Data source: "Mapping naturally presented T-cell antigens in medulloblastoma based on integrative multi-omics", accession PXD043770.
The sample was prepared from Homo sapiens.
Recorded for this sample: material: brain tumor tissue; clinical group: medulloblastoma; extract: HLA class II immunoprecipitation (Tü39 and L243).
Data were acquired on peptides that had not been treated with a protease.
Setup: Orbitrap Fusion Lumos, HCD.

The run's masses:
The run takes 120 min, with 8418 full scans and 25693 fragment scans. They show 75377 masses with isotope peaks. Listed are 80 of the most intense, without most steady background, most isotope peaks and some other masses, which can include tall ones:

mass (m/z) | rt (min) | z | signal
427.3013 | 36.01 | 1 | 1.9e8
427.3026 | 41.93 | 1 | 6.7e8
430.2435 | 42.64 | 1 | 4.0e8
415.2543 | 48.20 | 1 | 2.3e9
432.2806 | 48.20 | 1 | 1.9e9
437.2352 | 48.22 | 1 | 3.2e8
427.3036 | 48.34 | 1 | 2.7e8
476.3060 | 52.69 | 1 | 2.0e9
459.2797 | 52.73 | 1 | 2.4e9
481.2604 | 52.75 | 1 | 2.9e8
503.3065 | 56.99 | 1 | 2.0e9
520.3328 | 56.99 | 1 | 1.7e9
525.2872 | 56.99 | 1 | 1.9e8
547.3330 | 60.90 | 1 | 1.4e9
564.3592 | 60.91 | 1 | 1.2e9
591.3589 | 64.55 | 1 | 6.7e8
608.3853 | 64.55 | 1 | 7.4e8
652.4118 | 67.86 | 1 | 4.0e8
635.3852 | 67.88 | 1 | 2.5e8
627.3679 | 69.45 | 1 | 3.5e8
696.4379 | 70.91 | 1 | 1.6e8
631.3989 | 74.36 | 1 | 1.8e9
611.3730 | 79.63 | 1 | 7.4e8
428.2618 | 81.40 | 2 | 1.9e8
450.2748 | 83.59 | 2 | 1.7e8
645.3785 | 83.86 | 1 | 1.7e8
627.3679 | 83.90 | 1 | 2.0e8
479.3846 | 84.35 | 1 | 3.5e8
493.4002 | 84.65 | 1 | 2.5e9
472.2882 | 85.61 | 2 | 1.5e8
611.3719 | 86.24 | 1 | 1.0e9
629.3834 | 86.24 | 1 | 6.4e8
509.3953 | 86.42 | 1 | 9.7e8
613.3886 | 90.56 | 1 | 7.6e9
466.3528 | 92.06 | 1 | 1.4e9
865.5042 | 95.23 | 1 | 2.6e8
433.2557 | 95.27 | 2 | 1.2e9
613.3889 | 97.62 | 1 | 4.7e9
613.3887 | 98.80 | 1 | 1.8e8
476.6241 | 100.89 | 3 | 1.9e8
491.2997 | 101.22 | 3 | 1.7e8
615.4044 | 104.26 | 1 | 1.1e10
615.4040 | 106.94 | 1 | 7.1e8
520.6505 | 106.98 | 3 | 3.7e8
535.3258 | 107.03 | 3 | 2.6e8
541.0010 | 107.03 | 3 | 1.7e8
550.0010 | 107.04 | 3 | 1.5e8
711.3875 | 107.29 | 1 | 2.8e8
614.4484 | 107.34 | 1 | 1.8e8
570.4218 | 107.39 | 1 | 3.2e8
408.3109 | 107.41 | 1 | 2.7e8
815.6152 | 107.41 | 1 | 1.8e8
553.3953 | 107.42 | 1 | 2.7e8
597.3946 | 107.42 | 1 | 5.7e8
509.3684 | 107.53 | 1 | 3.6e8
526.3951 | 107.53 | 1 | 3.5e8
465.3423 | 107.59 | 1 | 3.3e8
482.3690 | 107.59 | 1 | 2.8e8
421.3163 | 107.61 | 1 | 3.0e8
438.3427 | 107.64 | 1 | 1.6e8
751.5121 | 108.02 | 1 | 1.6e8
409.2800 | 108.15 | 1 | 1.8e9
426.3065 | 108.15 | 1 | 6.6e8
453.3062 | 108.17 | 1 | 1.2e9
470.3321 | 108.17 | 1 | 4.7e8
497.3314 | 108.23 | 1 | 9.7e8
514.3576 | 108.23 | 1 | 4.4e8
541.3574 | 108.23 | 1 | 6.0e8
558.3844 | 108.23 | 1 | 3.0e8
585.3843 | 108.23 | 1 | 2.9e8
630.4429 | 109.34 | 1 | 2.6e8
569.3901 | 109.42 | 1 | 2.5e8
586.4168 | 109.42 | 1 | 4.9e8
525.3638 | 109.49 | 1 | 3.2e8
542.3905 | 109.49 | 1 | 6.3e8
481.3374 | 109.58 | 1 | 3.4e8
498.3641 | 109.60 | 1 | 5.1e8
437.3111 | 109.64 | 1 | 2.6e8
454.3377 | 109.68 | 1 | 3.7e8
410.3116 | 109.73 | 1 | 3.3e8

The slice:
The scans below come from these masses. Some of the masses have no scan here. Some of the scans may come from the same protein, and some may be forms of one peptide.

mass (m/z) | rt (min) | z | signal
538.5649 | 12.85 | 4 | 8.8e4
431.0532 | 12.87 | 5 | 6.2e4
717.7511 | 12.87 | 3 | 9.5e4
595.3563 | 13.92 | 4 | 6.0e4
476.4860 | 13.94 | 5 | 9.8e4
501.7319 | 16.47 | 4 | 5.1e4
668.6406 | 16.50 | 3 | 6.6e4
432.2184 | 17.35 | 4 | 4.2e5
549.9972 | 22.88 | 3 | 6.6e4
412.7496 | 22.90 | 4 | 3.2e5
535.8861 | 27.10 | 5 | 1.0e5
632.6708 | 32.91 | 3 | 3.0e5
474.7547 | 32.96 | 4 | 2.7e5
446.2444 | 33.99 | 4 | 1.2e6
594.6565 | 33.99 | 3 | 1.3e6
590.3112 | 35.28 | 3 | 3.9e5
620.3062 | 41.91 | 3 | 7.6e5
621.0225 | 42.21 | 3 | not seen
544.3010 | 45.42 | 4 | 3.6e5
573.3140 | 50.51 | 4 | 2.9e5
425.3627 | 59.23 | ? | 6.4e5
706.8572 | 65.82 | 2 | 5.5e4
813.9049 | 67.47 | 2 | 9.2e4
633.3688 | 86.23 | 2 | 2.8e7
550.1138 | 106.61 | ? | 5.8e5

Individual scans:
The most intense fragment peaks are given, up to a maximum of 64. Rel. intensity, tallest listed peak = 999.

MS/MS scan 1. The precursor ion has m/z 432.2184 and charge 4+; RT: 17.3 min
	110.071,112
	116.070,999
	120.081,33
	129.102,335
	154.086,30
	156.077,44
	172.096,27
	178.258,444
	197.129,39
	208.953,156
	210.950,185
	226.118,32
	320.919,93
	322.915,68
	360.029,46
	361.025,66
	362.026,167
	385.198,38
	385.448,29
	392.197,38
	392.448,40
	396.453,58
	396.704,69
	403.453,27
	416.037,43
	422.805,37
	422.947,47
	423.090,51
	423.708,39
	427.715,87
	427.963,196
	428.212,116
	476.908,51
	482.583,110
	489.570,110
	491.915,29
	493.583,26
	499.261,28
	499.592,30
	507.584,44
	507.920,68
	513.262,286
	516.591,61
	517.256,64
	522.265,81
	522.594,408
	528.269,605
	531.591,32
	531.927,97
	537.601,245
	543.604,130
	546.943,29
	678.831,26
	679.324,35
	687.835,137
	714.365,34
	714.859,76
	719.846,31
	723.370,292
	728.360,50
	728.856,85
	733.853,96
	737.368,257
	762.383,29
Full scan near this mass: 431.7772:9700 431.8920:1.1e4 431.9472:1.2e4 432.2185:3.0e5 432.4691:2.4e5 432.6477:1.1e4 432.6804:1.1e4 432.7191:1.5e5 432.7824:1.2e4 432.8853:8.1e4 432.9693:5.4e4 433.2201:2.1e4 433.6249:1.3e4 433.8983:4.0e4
Best match: not identified

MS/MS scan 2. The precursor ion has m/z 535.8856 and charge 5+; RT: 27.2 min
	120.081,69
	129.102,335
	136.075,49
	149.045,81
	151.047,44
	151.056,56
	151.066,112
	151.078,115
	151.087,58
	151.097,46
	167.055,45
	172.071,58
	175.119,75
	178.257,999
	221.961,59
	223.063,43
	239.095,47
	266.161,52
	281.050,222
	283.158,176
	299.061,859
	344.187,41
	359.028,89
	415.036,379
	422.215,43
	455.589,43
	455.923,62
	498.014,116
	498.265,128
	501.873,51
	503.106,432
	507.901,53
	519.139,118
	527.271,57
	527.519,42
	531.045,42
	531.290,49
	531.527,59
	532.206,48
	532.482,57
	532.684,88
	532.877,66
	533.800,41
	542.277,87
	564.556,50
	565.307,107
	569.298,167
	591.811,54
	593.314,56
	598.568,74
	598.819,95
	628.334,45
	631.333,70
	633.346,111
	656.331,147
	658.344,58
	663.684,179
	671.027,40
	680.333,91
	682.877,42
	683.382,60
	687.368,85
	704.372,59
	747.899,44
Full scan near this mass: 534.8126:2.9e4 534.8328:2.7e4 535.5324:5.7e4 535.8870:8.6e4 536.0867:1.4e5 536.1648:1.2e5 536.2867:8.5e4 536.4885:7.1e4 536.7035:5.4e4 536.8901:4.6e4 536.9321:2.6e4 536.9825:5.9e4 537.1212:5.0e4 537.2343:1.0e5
Best match: GNIHHKPGGGQVEVKSEKLDFKDR 0.99
Protein: Microtubule-associated protein tau (MAPT, P10636)
Fragment ions:
	120.081,69 immonium F
	129.102,335 none
	136.075,49 none
	149.045,81 none
	151.047,44 none
	151.056,56 none
	151.066,112 none
	151.078,115 none
	151.087,58 none
	151.097,46 none
	167.055,45 none
	172.071,58 b2
	175.119,75 y1
	178.257,999 none
	221.961,59 none
	223.063,43 none
	239.095,47 none
	266.161,52 none
	281.050,222 none
	283.158,176 y4^2+
	299.061,859 none
	344.187,41 b6^2+
	359.028,89 none
	415.036,379 none
	422.215,43 b4
	455.589,43 y11^3+
	455.923,62 y11^3+ M+1
	498.014,116 none
	498.265,128 none
	501.873,51 none
	503.106,432 none
	507.901,53 none
	519.139,118 none
	527.271,57 none
	527.519,42 none
	531.045,42 none
	531.290,49 none
	531.527,59 none
	532.206,48 none
	532.482,57 precursor-NH3^5+
	532.684,88 precursor-NH3^5+ M+1
	532.877,66 none
	533.800,41 none
	542.277,87 b11^2+
	564.556,50 none
	565.307,107 y4
	569.298,167 y9^2+
	591.811,54 b12^2+
	593.314,56 y15^3+
	598.568,74 none
	598.819,95 none
	628.334,45 b18^3+
	631.333,70 y17^3+
	633.346,111 y10^2+
	656.331,147 b13^2+
	658.344,58 none
	663.684,179 y18^3+
	671.027,40 none
	680.333,91 y5
	682.877,42 y11^2+
	683.382,60 y11^2+ M+1
	687.368,85 b6
	704.372,59 b20^3+
	747.899,44 none

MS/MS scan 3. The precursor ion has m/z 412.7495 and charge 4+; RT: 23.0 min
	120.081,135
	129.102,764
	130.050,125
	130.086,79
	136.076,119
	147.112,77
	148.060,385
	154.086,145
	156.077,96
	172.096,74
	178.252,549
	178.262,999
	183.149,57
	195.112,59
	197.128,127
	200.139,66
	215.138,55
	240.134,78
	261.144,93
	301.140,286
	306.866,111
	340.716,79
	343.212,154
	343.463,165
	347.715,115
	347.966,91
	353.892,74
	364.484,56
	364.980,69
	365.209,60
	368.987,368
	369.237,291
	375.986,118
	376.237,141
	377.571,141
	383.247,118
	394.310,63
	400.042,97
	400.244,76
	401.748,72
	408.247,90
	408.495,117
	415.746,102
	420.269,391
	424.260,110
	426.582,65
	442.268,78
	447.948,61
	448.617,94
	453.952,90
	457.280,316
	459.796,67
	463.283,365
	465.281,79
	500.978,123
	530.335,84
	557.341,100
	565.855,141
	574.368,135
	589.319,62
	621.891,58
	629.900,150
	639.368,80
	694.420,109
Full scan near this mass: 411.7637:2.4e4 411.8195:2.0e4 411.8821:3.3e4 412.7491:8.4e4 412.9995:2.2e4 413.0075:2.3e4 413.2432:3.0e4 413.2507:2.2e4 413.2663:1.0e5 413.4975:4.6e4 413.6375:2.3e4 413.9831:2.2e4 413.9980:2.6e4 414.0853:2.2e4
Best match: LRARRGHVLAKELE 0.90
Protein: Insulin-like growth factor 2 (IGF2, P01344)
Fragment ions:
	120.081,135 none
	129.102,764 none
	130.050,125 y1-H2O
	130.086,79 none
	136.076,119 none
	147.112,77 none
	148.060,385 y1
	154.086,145 none
	156.077,96 none
	172.096,74 none
	178.252,549 none
	178.262,999 none
	183.149,57 none
	195.112,59 none
	197.128,127 none
	200.139,66 none
	215.138,55 none
	240.134,78 none
	261.144,93 y2
	301.140,286 none
	306.866,111 none
	340.716,79 none
	343.212,154 none
	343.463,165 none
	347.715,115 none
	347.966,91 none
	353.892,74 b9^3+
	364.484,56 none
	364.980,69 none
	365.209,60 none
	368.987,368 none
	369.237,291 none
	375.986,118 none
	376.237,141 none
	377.571,141 b10^3+
	383.247,118 none
	394.310,63 none
	400.042,97 none
	400.244,76 none
	401.748,72 none
	408.247,90 precursor-H2O^4+
	408.495,117 precursor-NH3^4+
	415.746,102 b7-NH3^2+
	420.269,391 b11^3+
	424.260,110 b7^2+
	426.582,65 none
	442.268,78 int LAKE
	447.948,61 none
	448.617,94 none
	453.952,90 none
	457.280,316 none
	459.796,67 none
	463.283,365 b12^3+
	465.281,79 b8-NH3^2+
	500.978,123 b13^3+
	530.335,84 b9^2+
	557.341,100 b10-NH3^2+
	565.855,141 b10^2+
	574.368,135 none
	589.319,62 y5
	621.891,58 none
	629.900,150 b11^2+
	639.368,80 none
	694.420,109 b12^2+

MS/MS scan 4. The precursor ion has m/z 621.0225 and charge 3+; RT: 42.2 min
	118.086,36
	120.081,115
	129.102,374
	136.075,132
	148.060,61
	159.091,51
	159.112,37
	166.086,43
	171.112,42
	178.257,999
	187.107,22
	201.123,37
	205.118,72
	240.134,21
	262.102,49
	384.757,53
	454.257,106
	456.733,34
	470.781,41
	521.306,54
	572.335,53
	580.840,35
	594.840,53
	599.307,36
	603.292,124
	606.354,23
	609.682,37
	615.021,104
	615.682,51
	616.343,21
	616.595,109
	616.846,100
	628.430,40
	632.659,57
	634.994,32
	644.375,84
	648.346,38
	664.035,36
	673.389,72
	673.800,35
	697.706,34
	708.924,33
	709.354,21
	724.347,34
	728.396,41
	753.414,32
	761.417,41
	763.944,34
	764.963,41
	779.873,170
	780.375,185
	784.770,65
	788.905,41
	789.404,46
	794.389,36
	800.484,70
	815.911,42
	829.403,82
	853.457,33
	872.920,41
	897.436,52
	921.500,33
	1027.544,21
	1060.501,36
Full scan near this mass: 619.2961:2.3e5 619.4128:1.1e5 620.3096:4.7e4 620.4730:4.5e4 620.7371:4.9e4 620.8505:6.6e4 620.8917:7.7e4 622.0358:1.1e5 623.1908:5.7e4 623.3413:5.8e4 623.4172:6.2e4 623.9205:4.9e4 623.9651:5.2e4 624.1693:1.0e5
Best match: EKRKIIGDTFVKIANE 0.98
Protein: GMP synthase [glutamine-hydrolyzing] (GMPS, P49915)
Fragment ions:
	118.086,36 none
	120.081,115 immonium F
	129.102,374 none
	136.075,132 none
	148.060,61 y1
	159.091,51 none
	159.112,37 none
	166.086,43 none
	171.112,42 none
	178.257,999 none
	187.107,22 none
	201.123,37 none
	205.118,72 none
	240.134,21 b2-H2O
	262.102,49 y2
	384.757,53 b6^2+
	454.257,106 none
	456.733,34 none
	470.781,41 b8^2+
	521.306,54 b9^2+
	572.335,53 none
	580.840,35 none
	594.840,53 b10^2+
	599.307,36 none
	603.292,124 none
	606.354,23 none
	609.682,37 none
	615.021,104 precursor-H2O^3+
	615.682,51 none
	616.343,21 none
	616.595,109 none
	616.846,100 none
	628.430,40 none
	632.659,57 none
	634.994,32 none
	644.375,84 b11^2+
	648.346,38 none
	664.035,36 none
	673.389,72 y6
	673.800,35 none
	697.706,34 none
	708.924,33 none
	709.354,21 none
	724.347,34 none
	728.396,41 none
	753.414,32 none
	761.417,41 none
	763.944,34 none
	764.963,41 b13^2+
	779.873,170 none
	780.375,185 none
	784.770,65 none
	788.905,41 none
	789.404,46 none
	794.389,36 none
	800.484,70 b14^2+
	815.911,42 none
	829.403,82 none
	853.457,33 none
	872.920,41 none
	897.436,52 none
	921.500,33 y8
	1027.544,21 none
	1060.501,36 none

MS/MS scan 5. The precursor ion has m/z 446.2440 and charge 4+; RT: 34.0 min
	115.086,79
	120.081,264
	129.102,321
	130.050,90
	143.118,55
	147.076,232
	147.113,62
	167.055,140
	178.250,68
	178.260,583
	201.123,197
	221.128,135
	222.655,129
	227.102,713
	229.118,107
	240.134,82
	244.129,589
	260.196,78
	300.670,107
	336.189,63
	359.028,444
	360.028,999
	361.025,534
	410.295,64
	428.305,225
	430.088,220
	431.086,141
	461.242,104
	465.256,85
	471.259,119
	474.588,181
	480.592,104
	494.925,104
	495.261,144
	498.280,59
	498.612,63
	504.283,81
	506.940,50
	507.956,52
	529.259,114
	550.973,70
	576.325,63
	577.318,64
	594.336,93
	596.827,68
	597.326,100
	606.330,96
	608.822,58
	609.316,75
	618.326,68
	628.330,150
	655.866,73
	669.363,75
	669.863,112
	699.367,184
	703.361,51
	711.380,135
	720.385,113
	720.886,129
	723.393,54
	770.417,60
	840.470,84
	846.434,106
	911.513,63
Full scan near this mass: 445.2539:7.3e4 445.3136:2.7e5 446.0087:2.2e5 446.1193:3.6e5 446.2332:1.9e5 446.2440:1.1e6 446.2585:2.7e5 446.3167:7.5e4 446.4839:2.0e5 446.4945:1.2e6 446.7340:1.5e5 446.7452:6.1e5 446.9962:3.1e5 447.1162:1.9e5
Best match: VEKGDVAFVKHQTVPQ 0.99
Protein: Serotransferrin (TF, P02787)
Fragment ions:
	115.086,79 none
	120.081,264 immonium F
	129.102,321 none
	130.050,90 y1-NH3
	143.118,55 none
	147.076,232 y1
	147.113,62 none
	167.055,140 none
	178.250,68 none
	178.260,583 none
	201.123,197 a2
	221.128,135 none
	222.655,129 none
	227.102,713 y2-NH3
	229.118,107 b2
	240.134,82 none
	244.129,589 y2
	260.196,78 none
	300.670,107 none
	336.189,63 none
	359.028,444 none
	360.028,999 none
	361.025,534 none
	410.295,64 none
	428.305,225 none
	430.088,220 none
	431.086,141 none
	461.242,104 none
	465.256,85 none
	471.259,119 none
	474.588,181 none
	480.592,104 b13^3+
	494.925,104 none
	495.261,144 none
	498.280,59 none
	498.612,63 none
	504.283,81 none
	506.940,50 none
	507.956,52 none
	529.259,114 b5
	550.973,70 none
	576.325,63 none
	577.318,64 none
	594.336,93 none
	596.827,68 b11-H2O^2+
	597.326,100 b11-H2O^2+ M+1
	606.330,96 none
	608.822,58 none
	609.316,75 none
	618.326,68 none
	628.330,150 b6
	655.866,73 none
	669.363,75 none
	669.863,112 b12^2+
	699.367,184 b7
	703.361,51 none
	711.380,135 b13-H2O^2+
	720.385,113 b13^2+
	720.886,129 b13^2+ M+1
	723.393,54 none
	770.417,60 none
	840.470,84 none
	846.434,106 b8
	911.513,63 none

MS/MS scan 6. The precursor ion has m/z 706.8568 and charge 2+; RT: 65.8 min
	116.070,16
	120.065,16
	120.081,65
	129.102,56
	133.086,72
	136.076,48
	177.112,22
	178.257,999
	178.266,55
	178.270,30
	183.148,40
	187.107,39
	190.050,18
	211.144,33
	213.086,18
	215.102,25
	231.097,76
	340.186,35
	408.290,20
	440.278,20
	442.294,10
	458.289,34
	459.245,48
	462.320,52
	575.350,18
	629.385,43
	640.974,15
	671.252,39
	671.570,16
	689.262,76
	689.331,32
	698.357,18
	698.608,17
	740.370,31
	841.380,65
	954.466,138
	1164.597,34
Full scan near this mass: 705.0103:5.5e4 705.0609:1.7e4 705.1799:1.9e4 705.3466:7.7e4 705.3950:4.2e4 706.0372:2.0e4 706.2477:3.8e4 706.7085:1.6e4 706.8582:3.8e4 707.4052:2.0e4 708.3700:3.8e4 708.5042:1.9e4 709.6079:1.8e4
Best match: DVFSPSHAIPIET 0.90
Protein: Phospholipase ABHD3 (ABHD3, Q8WU67)
Fragment ions:
	116.070,16 none
	120.065,16 y1
	120.081,65 immonium F
	129.102,56 none
	133.086,72 none
	136.076,48 none
	177.112,22 none
	178.257,999 none
	178.266,55 none
	178.270,30 none
	183.148,40 none
	187.107,39 a2
	190.050,18 none
	211.144,33 none
	213.086,18 none
	215.102,25 b2
	231.097,76 y2-H2O
	340.186,35 int PIE
	408.290,20 none
	440.278,20 none
	442.294,10 none
	458.289,34 none
	459.245,48 y4
	462.320,52 none
	575.350,18 none
	629.385,43 none
	640.974,15 none
	671.252,39 none
	671.570,16 none
	689.262,76 none
	689.331,32 none
	698.357,18 none
	698.608,17 none
	740.370,31 none
	841.380,65 b8
	954.466,138 b9
	1164.597,34 b11

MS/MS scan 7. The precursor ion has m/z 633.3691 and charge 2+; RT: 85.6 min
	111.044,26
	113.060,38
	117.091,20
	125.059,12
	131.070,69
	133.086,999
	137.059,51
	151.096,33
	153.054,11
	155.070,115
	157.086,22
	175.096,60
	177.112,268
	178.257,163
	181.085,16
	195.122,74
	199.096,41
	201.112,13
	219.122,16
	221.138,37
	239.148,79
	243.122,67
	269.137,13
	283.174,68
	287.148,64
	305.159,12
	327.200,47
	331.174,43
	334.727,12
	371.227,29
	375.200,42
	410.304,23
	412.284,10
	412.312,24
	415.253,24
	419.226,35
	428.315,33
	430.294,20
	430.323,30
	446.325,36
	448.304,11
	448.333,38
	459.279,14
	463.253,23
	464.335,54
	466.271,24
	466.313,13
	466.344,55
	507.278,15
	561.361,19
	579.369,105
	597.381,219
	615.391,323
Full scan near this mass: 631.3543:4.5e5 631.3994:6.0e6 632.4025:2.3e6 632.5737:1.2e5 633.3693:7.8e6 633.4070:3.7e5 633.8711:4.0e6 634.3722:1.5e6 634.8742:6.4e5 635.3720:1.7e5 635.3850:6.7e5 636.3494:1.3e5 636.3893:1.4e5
Best match: unknown

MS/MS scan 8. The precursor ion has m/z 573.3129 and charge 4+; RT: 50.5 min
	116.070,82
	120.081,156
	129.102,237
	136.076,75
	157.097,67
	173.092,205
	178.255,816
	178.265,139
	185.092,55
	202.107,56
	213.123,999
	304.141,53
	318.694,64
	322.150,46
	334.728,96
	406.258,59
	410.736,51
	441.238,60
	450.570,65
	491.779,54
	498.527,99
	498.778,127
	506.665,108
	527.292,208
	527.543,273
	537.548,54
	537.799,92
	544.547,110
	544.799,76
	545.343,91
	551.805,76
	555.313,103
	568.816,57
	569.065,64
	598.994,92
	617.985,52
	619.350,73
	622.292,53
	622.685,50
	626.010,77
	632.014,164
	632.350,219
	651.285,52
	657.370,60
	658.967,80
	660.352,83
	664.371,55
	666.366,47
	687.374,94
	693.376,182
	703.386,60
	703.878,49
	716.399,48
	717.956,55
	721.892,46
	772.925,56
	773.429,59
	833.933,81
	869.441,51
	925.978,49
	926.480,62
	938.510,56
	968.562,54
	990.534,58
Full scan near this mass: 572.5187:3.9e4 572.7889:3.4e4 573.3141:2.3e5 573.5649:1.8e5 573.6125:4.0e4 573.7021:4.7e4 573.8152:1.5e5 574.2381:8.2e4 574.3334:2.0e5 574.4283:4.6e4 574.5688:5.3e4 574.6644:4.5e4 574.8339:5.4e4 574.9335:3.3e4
Best match: SPHGKDLLFKDSAHGFLKVPP 0.90
Protein: Serotransferrin (TF, P02787)
Fragment ions:
	116.070,82 y1
	120.081,156 immonium F
	129.102,237 none
	136.076,75 none
	157.097,67 a2
	173.092,205 none
	178.255,816 none
	178.265,139 none
	185.092,55 b2
	202.107,56 none
	213.123,999 y2
	304.141,53 b3-H2O
	318.694,64 none
	322.150,46 b3
	334.728,96 none
	406.258,59 none
	410.736,51 none
	441.238,60 none
	450.570,65 none
	491.779,54 none
	498.527,99 none
	498.778,127 none
	506.665,108 none
	527.292,208 y19^4+
	527.543,273 y19^4+ M+1
	537.548,54 none
	537.799,92 none
	544.547,110 none
	544.799,76 none
	545.343,91 none
	551.805,76 none
	555.313,103 none
	568.816,57 precursor-H2O^4+
	569.065,64 precursor-H2O^4+ M+1
	598.994,92 none
	617.985,52 none
	619.350,73 none
	622.292,53 b6
	622.685,50 none
	626.010,77 none
	632.014,164 none
	632.350,219 none
	651.285,52 none
	657.370,60 none
	658.967,80 none
	660.352,83 b18^3+
	664.371,55 none
	666.366,47 none
	687.374,94 none
	693.376,182 b19^3+
	703.386,60 none
	703.878,49 none
	716.399,48 none
	717.956,55 none
	721.892,46 y13^2+
	772.925,56 none
	773.429,59 none
	833.933,81 none
	869.441,51 b16^2+
	925.978,49 b17^2+
	926.480,62 b17^2+ M+1
	938.510,56 none
	968.562,54 none
	990.534,58 none

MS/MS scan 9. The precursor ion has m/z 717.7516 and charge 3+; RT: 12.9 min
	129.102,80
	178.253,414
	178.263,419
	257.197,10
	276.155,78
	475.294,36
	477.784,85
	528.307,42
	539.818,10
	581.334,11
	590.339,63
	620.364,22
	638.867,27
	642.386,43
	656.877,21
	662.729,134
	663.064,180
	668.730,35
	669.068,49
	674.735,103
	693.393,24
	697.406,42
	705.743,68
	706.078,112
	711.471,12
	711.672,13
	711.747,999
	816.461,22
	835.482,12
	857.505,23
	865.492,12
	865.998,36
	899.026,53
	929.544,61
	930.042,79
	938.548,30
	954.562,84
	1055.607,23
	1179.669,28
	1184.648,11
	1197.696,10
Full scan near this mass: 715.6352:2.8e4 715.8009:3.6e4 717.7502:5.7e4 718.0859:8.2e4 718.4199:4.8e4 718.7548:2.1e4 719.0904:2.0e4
Best match: EPKKEVKKETPPKEVKKE 0.90
Protein: Microtubule-associated protein 1B (MAP1B, P46821)
Fragment ions:
	129.102,80 none
	178.253,414 none
	178.263,419 none
	257.197,10 int KK
	276.155,78 y2
	475.294,36 b8-H2O^2+
	477.784,85 y8^2+
	528.307,42 y9^2+
	539.818,10 b9-H2O^2+
	581.334,11 none
	590.339,63 b10-H2O^2+
	620.364,22 none
	638.867,27 b11-H2O^2+
	642.386,43 y16^3+
	656.877,21 y11^2+
	662.729,134 none
	663.064,180 none
	668.730,35 none
	669.068,49 none
	674.735,103 y17^3+
	693.393,24 b6-H2O
	697.406,42 none
	705.743,68 none
	706.078,112 none
	711.471,12 none
	711.672,13 none
	711.747,999 precursor-H2O^3+
	816.461,22 none
	835.482,12 none
	857.505,23 y7
	865.492,12 b15-H2O^2+
	865.998,36 none
	899.026,53 y15^2+
	929.544,61 b16-H2O^2+
	930.042,79 b16-NH3^2+
	938.548,30 b16^2+
	954.562,84 y8
	1055.607,23 y9
	1179.669,28 b10-H2O
	1184.648,11 y10
	1197.696,10 none

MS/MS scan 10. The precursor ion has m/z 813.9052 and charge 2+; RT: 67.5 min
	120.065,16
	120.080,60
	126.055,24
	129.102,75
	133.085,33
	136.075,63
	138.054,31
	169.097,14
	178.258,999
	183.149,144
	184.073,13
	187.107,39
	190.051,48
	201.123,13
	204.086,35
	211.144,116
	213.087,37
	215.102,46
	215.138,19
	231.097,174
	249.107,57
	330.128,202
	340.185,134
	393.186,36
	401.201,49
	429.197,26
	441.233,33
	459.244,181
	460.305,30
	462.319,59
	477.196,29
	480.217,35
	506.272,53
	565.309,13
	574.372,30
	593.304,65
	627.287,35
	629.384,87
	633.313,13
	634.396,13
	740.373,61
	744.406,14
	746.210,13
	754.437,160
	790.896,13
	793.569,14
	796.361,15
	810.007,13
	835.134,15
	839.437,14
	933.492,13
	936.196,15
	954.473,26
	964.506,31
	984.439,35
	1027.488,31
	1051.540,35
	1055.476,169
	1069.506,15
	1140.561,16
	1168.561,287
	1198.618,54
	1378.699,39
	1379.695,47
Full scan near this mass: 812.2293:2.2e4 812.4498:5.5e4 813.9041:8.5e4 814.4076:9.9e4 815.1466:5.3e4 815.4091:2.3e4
Compared with scan 6, the neutral mass is about 214.10 Da heavier. The peaks in common include that scan's y1 and y4. Moved by the same mass: that scan's b2 to 429.197 (b4 here), b8 to 1055.476 (b10 here), b9 to 1168.561 (b11 here), b11 to 1378.699 (b13 here).
Best match: VDDVFSPSHAIPIET 0.99
Protein: Phospholipase ABHD3 (ABHD3, Q8WU67)
Fragment ions:
	120.065,16 y1
	120.080,60 immonium F
	126.055,24 none
	129.102,75 none
	133.085,33 none
	136.075,63 none
	138.054,31 none
	169.097,14 none
	178.258,999 none
	183.149,144 none
	184.073,13 none
	187.107,39 a2
	190.051,48 none
	201.123,13 none
	204.086,35 none
	211.144,116 none
	213.087,37 none
	215.102,46 b2
	215.138,19 none
	231.097,174 y2-H2O
	249.107,57 y2
	330.128,202 b3
	340.185,134 int PIE
	393.186,36 int PSHA
	401.201,49 a4
	429.197,26 b4
	441.233,33 y4-H2O
	459.244,181 y4
	460.305,30 none
	462.319,59 none
	477.196,29 int DDVF
	480.217,35 none
	506.272,53 int PSHAI
	565.309,13 none
	574.372,30 none
	593.304,65 none
	627.287,35 none
	629.384,87 none
	633.313,13 b12^2+
	634.396,13 none
	740.373,61 none
	744.406,14 none
	746.210,13 none
	754.437,160 none
	790.896,13 none
	793.569,14 none
	796.361,15 none
	810.007,13 none
	835.134,15 none
	839.437,14 none
	933.492,13 none
	936.196,15 none
	954.473,26 none
	964.506,31 y9
	984.439,35 b9
	1027.488,31 a10
	1051.540,35 y10
	1055.476,169 b10
	1069.506,15 none
	1140.561,16 a11
	1168.561,287 b11
	1198.618,54 y11
	1378.699,39 b13
	1379.695,47 b13 M+1

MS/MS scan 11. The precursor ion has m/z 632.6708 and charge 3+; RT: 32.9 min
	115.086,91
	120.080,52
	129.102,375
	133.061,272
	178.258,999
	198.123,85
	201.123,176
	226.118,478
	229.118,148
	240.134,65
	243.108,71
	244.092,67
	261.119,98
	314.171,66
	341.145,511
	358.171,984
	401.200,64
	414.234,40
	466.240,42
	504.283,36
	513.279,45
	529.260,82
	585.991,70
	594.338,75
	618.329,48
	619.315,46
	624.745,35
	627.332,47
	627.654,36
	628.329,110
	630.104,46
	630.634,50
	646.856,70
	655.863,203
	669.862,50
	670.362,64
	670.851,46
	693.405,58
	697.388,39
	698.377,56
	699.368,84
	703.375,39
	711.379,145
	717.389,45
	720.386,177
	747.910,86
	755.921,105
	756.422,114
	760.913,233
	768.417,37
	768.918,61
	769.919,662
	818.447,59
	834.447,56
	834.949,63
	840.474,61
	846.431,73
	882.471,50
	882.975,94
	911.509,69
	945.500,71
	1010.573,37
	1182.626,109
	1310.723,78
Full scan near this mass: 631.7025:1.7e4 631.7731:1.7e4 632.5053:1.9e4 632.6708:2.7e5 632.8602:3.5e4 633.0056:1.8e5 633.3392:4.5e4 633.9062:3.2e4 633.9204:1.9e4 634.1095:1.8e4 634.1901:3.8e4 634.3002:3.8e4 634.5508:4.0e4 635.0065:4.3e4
Against scan 5, this peptide measures about 114.04 Da heavier. Recurring here: that scan's b2, b5, b6, b7, b8, b12^2+ and b13^2+. Moved by the same mass: that scan's y1 to 261.119 (y2 here), y2 to 358.171 (y3 here).
Best match: VEKGDVAFVKHQTVPQN 0.99
Protein: Serotransferrin (TF, P02787)
Fragment ions:
	115.086,91 none
	120.080,52 immonium F
	129.102,375 none
	133.061,272 y1
	178.258,999 none
	198.123,85 int PQ-CO
	201.123,176 a2
	226.118,478 int PQ
	229.118,148 b2
	240.134,65 none
	243.108,71 y2-H2O
	244.092,67 y2-NH3
	261.119,98 y2
	314.171,66 none
	341.145,511 y3-NH3
	358.171,984 y3
	401.200,64 none
	414.234,40 b4
	466.240,42 int HQTV
	504.283,36 none
	513.279,45 none
	529.260,82 b5
	585.991,70 none
	594.338,75 none
	618.329,48 none
	619.315,46 none
	624.745,35 none
	627.332,47 none
	627.654,36 none
	628.329,110 b6
	630.104,46 none
	630.634,50 none
	646.856,70 none
	655.863,203 none
	669.862,50 b12^2+
	670.362,64 b12^2+ M+1
	670.851,46 none
	693.405,58 none
	697.388,39 none
	698.377,56 none
	699.368,84 b7
	703.375,39 none
	711.379,145 b13-H2O^2+
	717.389,45 none
	720.386,177 b13^2+
	747.910,86 none
	755.921,105 none
	756.422,114 none
	760.913,233 b14-H2O^2+
	768.417,37 none
	768.918,61 none
	769.919,662 b14^2+
	818.447,59 b15^2+
	834.447,56 y15^2+
	834.949,63 y15^2+ M+1
	840.474,61 none
	846.431,73 b8
	882.471,50 b16^2+
	882.975,94 b16^2+ M+1
	911.509,69 none
	945.500,71 b9
	1010.573,37 none
	1182.626,109 none
	1310.723,78 none

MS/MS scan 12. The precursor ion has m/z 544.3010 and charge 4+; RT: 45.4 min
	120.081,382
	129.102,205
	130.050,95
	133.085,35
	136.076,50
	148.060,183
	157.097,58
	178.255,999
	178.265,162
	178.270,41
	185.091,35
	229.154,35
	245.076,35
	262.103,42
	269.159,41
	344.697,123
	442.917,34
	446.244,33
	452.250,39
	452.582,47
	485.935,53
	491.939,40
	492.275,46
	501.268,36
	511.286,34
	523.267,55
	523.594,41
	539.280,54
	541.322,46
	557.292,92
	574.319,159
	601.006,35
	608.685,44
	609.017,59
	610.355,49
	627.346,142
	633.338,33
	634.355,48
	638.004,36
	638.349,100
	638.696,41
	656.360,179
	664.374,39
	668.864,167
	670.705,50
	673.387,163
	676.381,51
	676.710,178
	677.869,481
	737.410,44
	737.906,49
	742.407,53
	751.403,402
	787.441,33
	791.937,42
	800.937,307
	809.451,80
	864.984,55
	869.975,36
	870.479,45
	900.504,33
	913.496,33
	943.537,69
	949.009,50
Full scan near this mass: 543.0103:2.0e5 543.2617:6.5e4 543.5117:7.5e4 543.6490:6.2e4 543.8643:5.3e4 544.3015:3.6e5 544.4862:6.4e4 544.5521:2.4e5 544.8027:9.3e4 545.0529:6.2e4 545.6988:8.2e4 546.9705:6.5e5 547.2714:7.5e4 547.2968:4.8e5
Relative to scan 4, this peptide measures about 313.13 Da heavier. Recurring here: that scan's y1, y2 and y6. Moved by the same mass, divided by the ion's charge: that scan's b6^2+ to 541.322 (b9^2+ here), b8^2+ to 627.346 (b11^2+ here), b9^2+ to 677.869 (b12^2+ here), b10^2+ to 751.403 (b13^2+ here), b11^2+ to 800.937 (b14^2+ here).
Best match: SPEEKRKIIGDTFVKIANE 0.99
Protein: GMP synthase [glutamine-hydrolyzing] (GMPS, P49915)
Fragment ions:
	120.081,382 immonium F
	129.102,205 none
	130.050,95 y1-H2O
	133.085,35 none
	136.076,50 none
	148.060,183 y1
	157.097,58 a2
	178.255,999 none
	178.265,162 none
	178.270,41 none
	185.091,35 b2
	229.154,35 none
	245.076,35 y2-NH3
	262.103,42 y2
	269.159,41 none
	344.697,123 none
	442.917,34 none
	446.244,33 none
	452.250,39 b12^3+
	452.582,47 b12^3+ M+1
	485.935,53 none
	491.939,40 none
	492.275,46 none
	501.268,36 b13^3+
	511.286,34 none
	523.267,55 none
	523.594,41 none
	539.280,54 none
	541.322,46 b9^2+
	557.292,92 y5-NH3
	574.319,159 y5
	601.006,35 none
	608.685,44 none
	609.017,59 none
	610.355,49 none
	627.346,142 b11^2+
	633.338,33 none
	634.355,48 none
	638.004,36 none
	638.349,100 none
	638.696,41 none
	656.360,179 y6-NH3
	664.374,39 none
	668.864,167 b12-H2O^2+
	670.705,50 none
	673.387,163 y6
	676.381,51 b18^3+
	676.710,178 none
	677.869,481 b12^2+
	737.410,44 none
	737.906,49 none
	742.407,53 none
	751.403,402 b13^2+
	787.441,33 none
	791.937,42 b14-H2O^2+
	800.937,307 b14^2+
	809.451,80 none
	864.984,55 b15^2+
	869.975,36 none
	870.479,45 none
	900.504,33 none
	913.496,33 none
	943.537,69 none
	949.009,50 none

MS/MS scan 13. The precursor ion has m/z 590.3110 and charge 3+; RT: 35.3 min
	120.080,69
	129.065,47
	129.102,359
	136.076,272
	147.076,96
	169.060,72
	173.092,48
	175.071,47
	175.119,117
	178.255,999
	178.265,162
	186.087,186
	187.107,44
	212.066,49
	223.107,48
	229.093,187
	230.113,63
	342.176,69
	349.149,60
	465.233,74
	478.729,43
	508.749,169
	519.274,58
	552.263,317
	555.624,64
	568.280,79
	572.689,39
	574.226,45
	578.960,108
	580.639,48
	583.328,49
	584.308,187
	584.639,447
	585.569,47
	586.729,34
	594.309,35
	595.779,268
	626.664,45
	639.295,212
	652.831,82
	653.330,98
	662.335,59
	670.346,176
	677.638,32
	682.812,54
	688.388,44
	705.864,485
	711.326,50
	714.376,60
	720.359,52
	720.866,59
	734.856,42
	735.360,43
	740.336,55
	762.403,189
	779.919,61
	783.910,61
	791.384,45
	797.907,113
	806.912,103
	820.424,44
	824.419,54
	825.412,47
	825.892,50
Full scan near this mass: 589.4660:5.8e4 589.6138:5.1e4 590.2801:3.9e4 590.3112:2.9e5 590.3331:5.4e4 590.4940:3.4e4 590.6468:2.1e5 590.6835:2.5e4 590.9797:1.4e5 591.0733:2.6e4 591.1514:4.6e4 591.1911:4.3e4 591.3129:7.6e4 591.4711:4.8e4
Best match: NNIAYRSSSANRLFR 0.75
Protein: Cartilage acidic protein 1 (CRTAC1, Q9NQ79), if the peptide is right
Fragment ions:
	120.080,69 immonium F
	129.065,47 none
	129.102,359 none
	136.076,272 immonium Y
	147.076,96 none
	169.060,72 none
	173.092,48 none
	175.071,47 none
	175.119,117 y1
	178.255,999 none
	178.265,162 none
	186.087,186 none
	187.107,44 none
	212.066,49 b2-NH3
	223.107,48 none
	229.093,187 b2
	230.113,63 none
	342.176,69 b3
	349.149,60 none
	465.233,74 none
	478.729,43 none
	508.749,169 none
	519.274,58 y9^2+
	552.263,317 none
	555.624,64 none
	568.280,79 none
	572.689,39 none
	574.226,45 none
	578.960,108 none
	580.639,48 none
	583.328,49 none
	584.308,187 precursor-H2O^3+
	584.639,447 precursor-NH3^3+
	585.569,47 none
	586.729,34 none
	594.309,35 none
	595.779,268 none
	626.664,45 none
	639.295,212 none
	652.831,82 none
	653.330,98 none
	662.335,59 none
	670.346,176 y11-NH3^2+
	677.638,32 none
	682.812,54 none
	688.388,44 y5-NH3
	705.864,485 y12-NH3^2+
	711.326,50 none
	714.376,60 y12^2+
	720.359,52 none
	720.866,59 none
	734.856,42 none
	735.360,43 none
	740.336,55 none
	762.403,189 y13-NH3^2+
	779.919,61 none
	783.910,61 none
	791.384,45 none
	797.907,113 b14^2+
	806.912,103 none
	820.424,44 none
	824.419,54 none
	825.412,47 none
	825.892,50 none

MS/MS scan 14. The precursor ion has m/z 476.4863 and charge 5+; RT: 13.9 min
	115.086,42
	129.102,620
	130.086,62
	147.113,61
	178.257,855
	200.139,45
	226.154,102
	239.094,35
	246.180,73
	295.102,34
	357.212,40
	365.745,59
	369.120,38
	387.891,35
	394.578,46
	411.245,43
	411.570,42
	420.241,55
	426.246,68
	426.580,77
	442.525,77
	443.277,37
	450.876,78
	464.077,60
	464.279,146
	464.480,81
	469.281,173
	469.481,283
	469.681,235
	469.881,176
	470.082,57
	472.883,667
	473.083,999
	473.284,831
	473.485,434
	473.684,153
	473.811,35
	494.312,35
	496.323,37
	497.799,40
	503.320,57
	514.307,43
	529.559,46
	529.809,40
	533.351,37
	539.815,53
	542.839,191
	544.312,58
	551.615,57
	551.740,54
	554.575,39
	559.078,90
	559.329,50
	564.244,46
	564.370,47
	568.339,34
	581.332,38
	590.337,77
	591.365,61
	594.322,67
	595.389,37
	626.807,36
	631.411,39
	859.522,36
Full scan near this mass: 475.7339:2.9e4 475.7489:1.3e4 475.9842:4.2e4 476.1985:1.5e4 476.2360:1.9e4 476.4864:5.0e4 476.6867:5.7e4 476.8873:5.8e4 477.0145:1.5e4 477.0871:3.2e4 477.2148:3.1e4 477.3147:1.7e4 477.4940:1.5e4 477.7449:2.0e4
Best match: EPKKEVKKETPPKEVKKEVK 0.90
Protein: Microtubule-associated protein 1B (MAP1B, P46821)
Fragment ions:
	115.086,42 none
	129.102,620 y1-H2O
	130.086,62 y1-NH3
	147.113,61 y1
	178.257,855 none
	200.139,45 none
	226.154,102 none
	239.094,35 none
	246.180,73 y2
	295.102,34 none
	357.212,40 y3-H2O
	365.745,59 y6^2+
	369.120,38 none
	387.891,35 none
	394.578,46 y10^3+
	411.245,43 b7-H2O^2+
	411.570,42 none
	420.241,55 none
	426.246,68 none
	426.580,77 none
	442.525,77 none
	443.277,37 none
	450.876,78 none
	464.077,60 none
	464.279,146 none
	464.480,81 none
	469.281,173 none
	469.481,283 none
	469.681,235 none
	469.881,176 none
	470.082,57 none
	472.883,667 precursor-H2O^5+
	473.083,999 precursor-NH3^5+
	473.284,831 precursor-NH3^5+ M+1
	473.485,434 precursor-NH3^5+ M+2
	473.684,153 precursor-NH3^5+ M+3
	473.811,35 none
	494.312,35 y8^2+
	496.323,37 none
	497.799,40 none
	503.320,57 y4
	514.307,43 none
	529.559,46 none
	529.809,40 none
	533.351,37 none
	539.815,53 b9-H2O^2+
	542.839,191 y9^2+
	544.312,58 none
	551.615,57 none
	551.740,54 none
	554.575,39 none
	559.078,90 none
	559.329,50 none
	564.244,46 none
	564.370,47 none
	568.339,34 none
	581.332,38 none
	590.337,77 b10-H2O^2+
	591.365,61 y10^2+
	594.322,67 b5-H2O
	595.389,37 none
	626.807,36 none
	631.411,39 y5
	859.522,36 y7

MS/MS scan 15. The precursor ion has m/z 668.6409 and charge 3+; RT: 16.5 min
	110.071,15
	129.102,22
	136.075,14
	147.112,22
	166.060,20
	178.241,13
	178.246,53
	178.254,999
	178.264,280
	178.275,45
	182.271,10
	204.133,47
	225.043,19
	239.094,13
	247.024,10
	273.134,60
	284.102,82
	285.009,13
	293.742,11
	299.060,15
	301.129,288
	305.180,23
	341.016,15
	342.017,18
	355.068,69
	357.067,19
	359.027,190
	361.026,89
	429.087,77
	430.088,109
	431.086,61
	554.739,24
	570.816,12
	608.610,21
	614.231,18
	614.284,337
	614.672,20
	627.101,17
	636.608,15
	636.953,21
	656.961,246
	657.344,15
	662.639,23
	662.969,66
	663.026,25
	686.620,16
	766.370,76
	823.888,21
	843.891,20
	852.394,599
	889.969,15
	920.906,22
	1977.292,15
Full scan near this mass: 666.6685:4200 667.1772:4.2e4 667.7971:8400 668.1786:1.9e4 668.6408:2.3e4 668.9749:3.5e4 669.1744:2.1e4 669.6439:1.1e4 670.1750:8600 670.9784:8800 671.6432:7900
Best match: YHGDGQSYRGTSSTTTTGK 0.90
Protein: Plasminogen (PLG, P00747)
Fragment ions:
	110.071,15 immonium H
	129.102,22 y1-H2O
	136.075,14 immonium Y
	147.112,22 y1
	166.060,20 none
	178.241,13 none
	178.246,53 none
	178.254,999 none
	178.264,280 none
	178.275,45 none
	182.271,10 none
	204.133,47 y2
	225.043,19 none
	239.094,13 none
	247.024,10 none
	273.134,60 a2
	284.102,82 none
	285.009,13 none
	293.742,11 none
	299.060,15 none
	301.129,288 b2
	305.180,23 y3
	341.016,15 none
	342.017,18 none
	355.068,69 none
	357.067,19 none
	359.027,190 none
	361.026,89 none
	429.087,77 none
	430.088,109 none
	431.086,61 none
	554.739,24 none
	570.816,12 none
	608.610,21 none
	614.231,18 none
	614.284,337 y18^3+
	614.672,20 none
	627.101,17 none
	636.608,15 none
	636.953,21 none
	656.961,246 none
	657.344,15 none
	662.639,23 precursor-H2O^3+
	662.969,66 precursor-NH3^3+
	663.026,25 none
	686.620,16 none
	766.370,76 y15^2+
	823.888,21 y16^2+
	843.891,20 none
	852.394,599 y17^2+
	889.969,15 none
	920.906,22 none
	1977.292,15 none

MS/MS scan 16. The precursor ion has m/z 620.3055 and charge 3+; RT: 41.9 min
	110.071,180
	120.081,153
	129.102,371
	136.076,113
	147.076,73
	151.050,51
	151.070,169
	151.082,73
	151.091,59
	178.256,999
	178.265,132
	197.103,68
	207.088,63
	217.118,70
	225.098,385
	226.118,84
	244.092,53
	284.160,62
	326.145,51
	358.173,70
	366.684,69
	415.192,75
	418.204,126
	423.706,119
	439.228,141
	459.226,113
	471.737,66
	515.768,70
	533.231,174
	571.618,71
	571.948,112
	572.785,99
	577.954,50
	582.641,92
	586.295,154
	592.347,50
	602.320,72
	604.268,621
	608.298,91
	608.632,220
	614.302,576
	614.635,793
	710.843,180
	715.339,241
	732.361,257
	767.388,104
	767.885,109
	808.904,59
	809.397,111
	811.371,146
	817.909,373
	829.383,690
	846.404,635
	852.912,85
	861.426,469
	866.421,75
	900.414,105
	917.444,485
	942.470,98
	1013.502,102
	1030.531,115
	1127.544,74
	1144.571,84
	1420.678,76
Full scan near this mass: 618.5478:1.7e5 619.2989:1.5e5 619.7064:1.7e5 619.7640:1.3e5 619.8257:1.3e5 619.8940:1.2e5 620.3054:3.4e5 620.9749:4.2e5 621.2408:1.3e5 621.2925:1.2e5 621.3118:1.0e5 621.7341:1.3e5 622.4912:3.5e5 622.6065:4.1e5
Best match: HSTIFENLANKADRDQ 0.99
Protein: Serotransferrin (TF, P02787)
Fragment ions:
	110.071,180 immonium H
	120.081,153 immonium F
	129.102,371 none
	136.076,113 none
	147.076,73 y1
	151.050,51 none
	151.070,169 none
	151.082,73 none
	151.091,59 none
	178.256,999 none
	178.265,132 none
	197.103,68 a2
	207.088,63 b2-H2O
	217.118,70 none
	225.098,385 b2
	226.118,84 none
	244.092,53 y2-H2O
	284.160,62 none
	326.145,51 b3
	358.173,70 b6^2+
	366.684,69 y6^2+
	415.192,75 b7^2+
	418.204,126 y3
	423.706,119 y7^2+
	439.228,141 b4
	459.226,113 y8^2+
	471.737,66 b8^2+
	515.768,70 y9^2+
	533.231,174 y4
	571.618,71 none
	571.948,112 none
	572.785,99 y10^2+
	577.954,50 none
	582.641,92 none
	586.295,154 b5
	592.347,50 none
	602.320,72 none
	604.268,621 y5
	608.298,91 none
	608.632,220 none
	614.302,576 precursor-H2O^3+
	614.635,793 precursor-NH3^3+
	710.843,180 y12^2+
	715.339,241 b6
	732.361,257 y6
	767.388,104 y13^2+
	767.885,109 y13^2+ M+1
	808.904,59 y14-H2O^2+
	809.397,111 y14-NH3^2+
	811.371,146 b7-H2O
	817.909,373 y14^2+
	829.383,690 b7
	846.404,635 y7
	852.912,85 y15-NH3^2+
	861.426,469 y15^2+
	866.421,75 none
	900.414,105 y8-NH3
	917.444,485 y8
	942.470,98 b8
	1013.502,102 b9
	1030.531,115 y9
	1127.544,74 b10
	1144.571,84 y10
	1420.678,76 y12

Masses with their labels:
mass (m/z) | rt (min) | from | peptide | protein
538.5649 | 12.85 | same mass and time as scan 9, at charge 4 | EPKKEVKKETPPKEVKKE | MAP1B
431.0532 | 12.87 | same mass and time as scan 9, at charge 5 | EPKKEVKKETPPKEVKKE | MAP1B
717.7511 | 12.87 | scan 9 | EPKKEVKKETPPKEVKKE | MAP1B
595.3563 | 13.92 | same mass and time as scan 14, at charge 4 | EPKKEVKKETPPKEVKKEVK | MAP1B
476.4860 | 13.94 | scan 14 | EPKKEVKKETPPKEVKKEVK | MAP1B
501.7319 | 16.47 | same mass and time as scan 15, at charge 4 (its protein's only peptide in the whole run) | YHGDGQSYRGTSSTTTTGK | PLG (rests on one peptide)
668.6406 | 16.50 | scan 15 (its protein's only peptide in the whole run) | YHGDGQSYRGTSSTTTTGK | PLG (rests on one peptide)
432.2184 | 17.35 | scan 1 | no label | -
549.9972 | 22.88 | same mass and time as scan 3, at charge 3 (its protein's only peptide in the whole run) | LRARRGHVLAKELE | IGF2 (rests on one peptide)
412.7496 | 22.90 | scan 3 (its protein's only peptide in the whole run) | LRARRGHVLAKELE | IGF2 (rests on one peptide)
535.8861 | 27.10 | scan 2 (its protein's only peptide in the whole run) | GNIHHKPGGGQVEVKSEKLDFKDR | MAPT (rests on one peptide)
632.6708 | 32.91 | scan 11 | VEKGDVAFVKHQTVPQN | TF
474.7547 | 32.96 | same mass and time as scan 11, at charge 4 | VEKGDVAFVKHQTVPQN | TF
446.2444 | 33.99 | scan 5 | VEKGDVAFVKHQTVPQ | TF
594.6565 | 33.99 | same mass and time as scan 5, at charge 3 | VEKGDVAFVKHQTVPQ | TF
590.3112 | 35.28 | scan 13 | NNIAYRSSSANRLFR (uncertain) | CRTAC1, if the peptide is right
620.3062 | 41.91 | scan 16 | HSTIFENLANKADRDQ | TF
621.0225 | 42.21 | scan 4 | EKRKIIGDTFVKIANE | GMPS
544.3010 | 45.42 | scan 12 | SPEEKRKIIGDTFVKIANE | GMPS
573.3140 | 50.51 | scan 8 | SPHGKDLLFKDSAHGFLKVPP | TF
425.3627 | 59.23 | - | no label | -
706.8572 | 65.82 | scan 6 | DVFSPSHAIPIET | ABHD3
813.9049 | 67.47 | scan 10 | VDDVFSPSHAIPIET | ABHD3
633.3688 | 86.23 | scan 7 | probably a PEG-type polymer or detergent, in a series with steps of C2H4O | -
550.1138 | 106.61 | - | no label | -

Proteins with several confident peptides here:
- Scans 4 and 12: 2 peptides of GMP synthase [glutamine-hydrolyzing] (GMPS, P49915). These scans cover residues 332-350 of its 693 residues.
- Scans 5, 8, 11 and 16: 4 peptides of Serotransferrin (TF, P02787). These scans cover residues 226-241, 306-326 and 544-560 of its 698 residues.
- Scans 6 and 10: 2 peptides of Phospholipase ABHD3 (ABHD3, Q8WU67). These scans cover residues 344-358 of its 409 residues.
- Scans 9 and 14: 2 peptides of Microtubule-associated protein 1B (MAP1B, P46821). These scans cover residues 695-714 of its 2468 residues.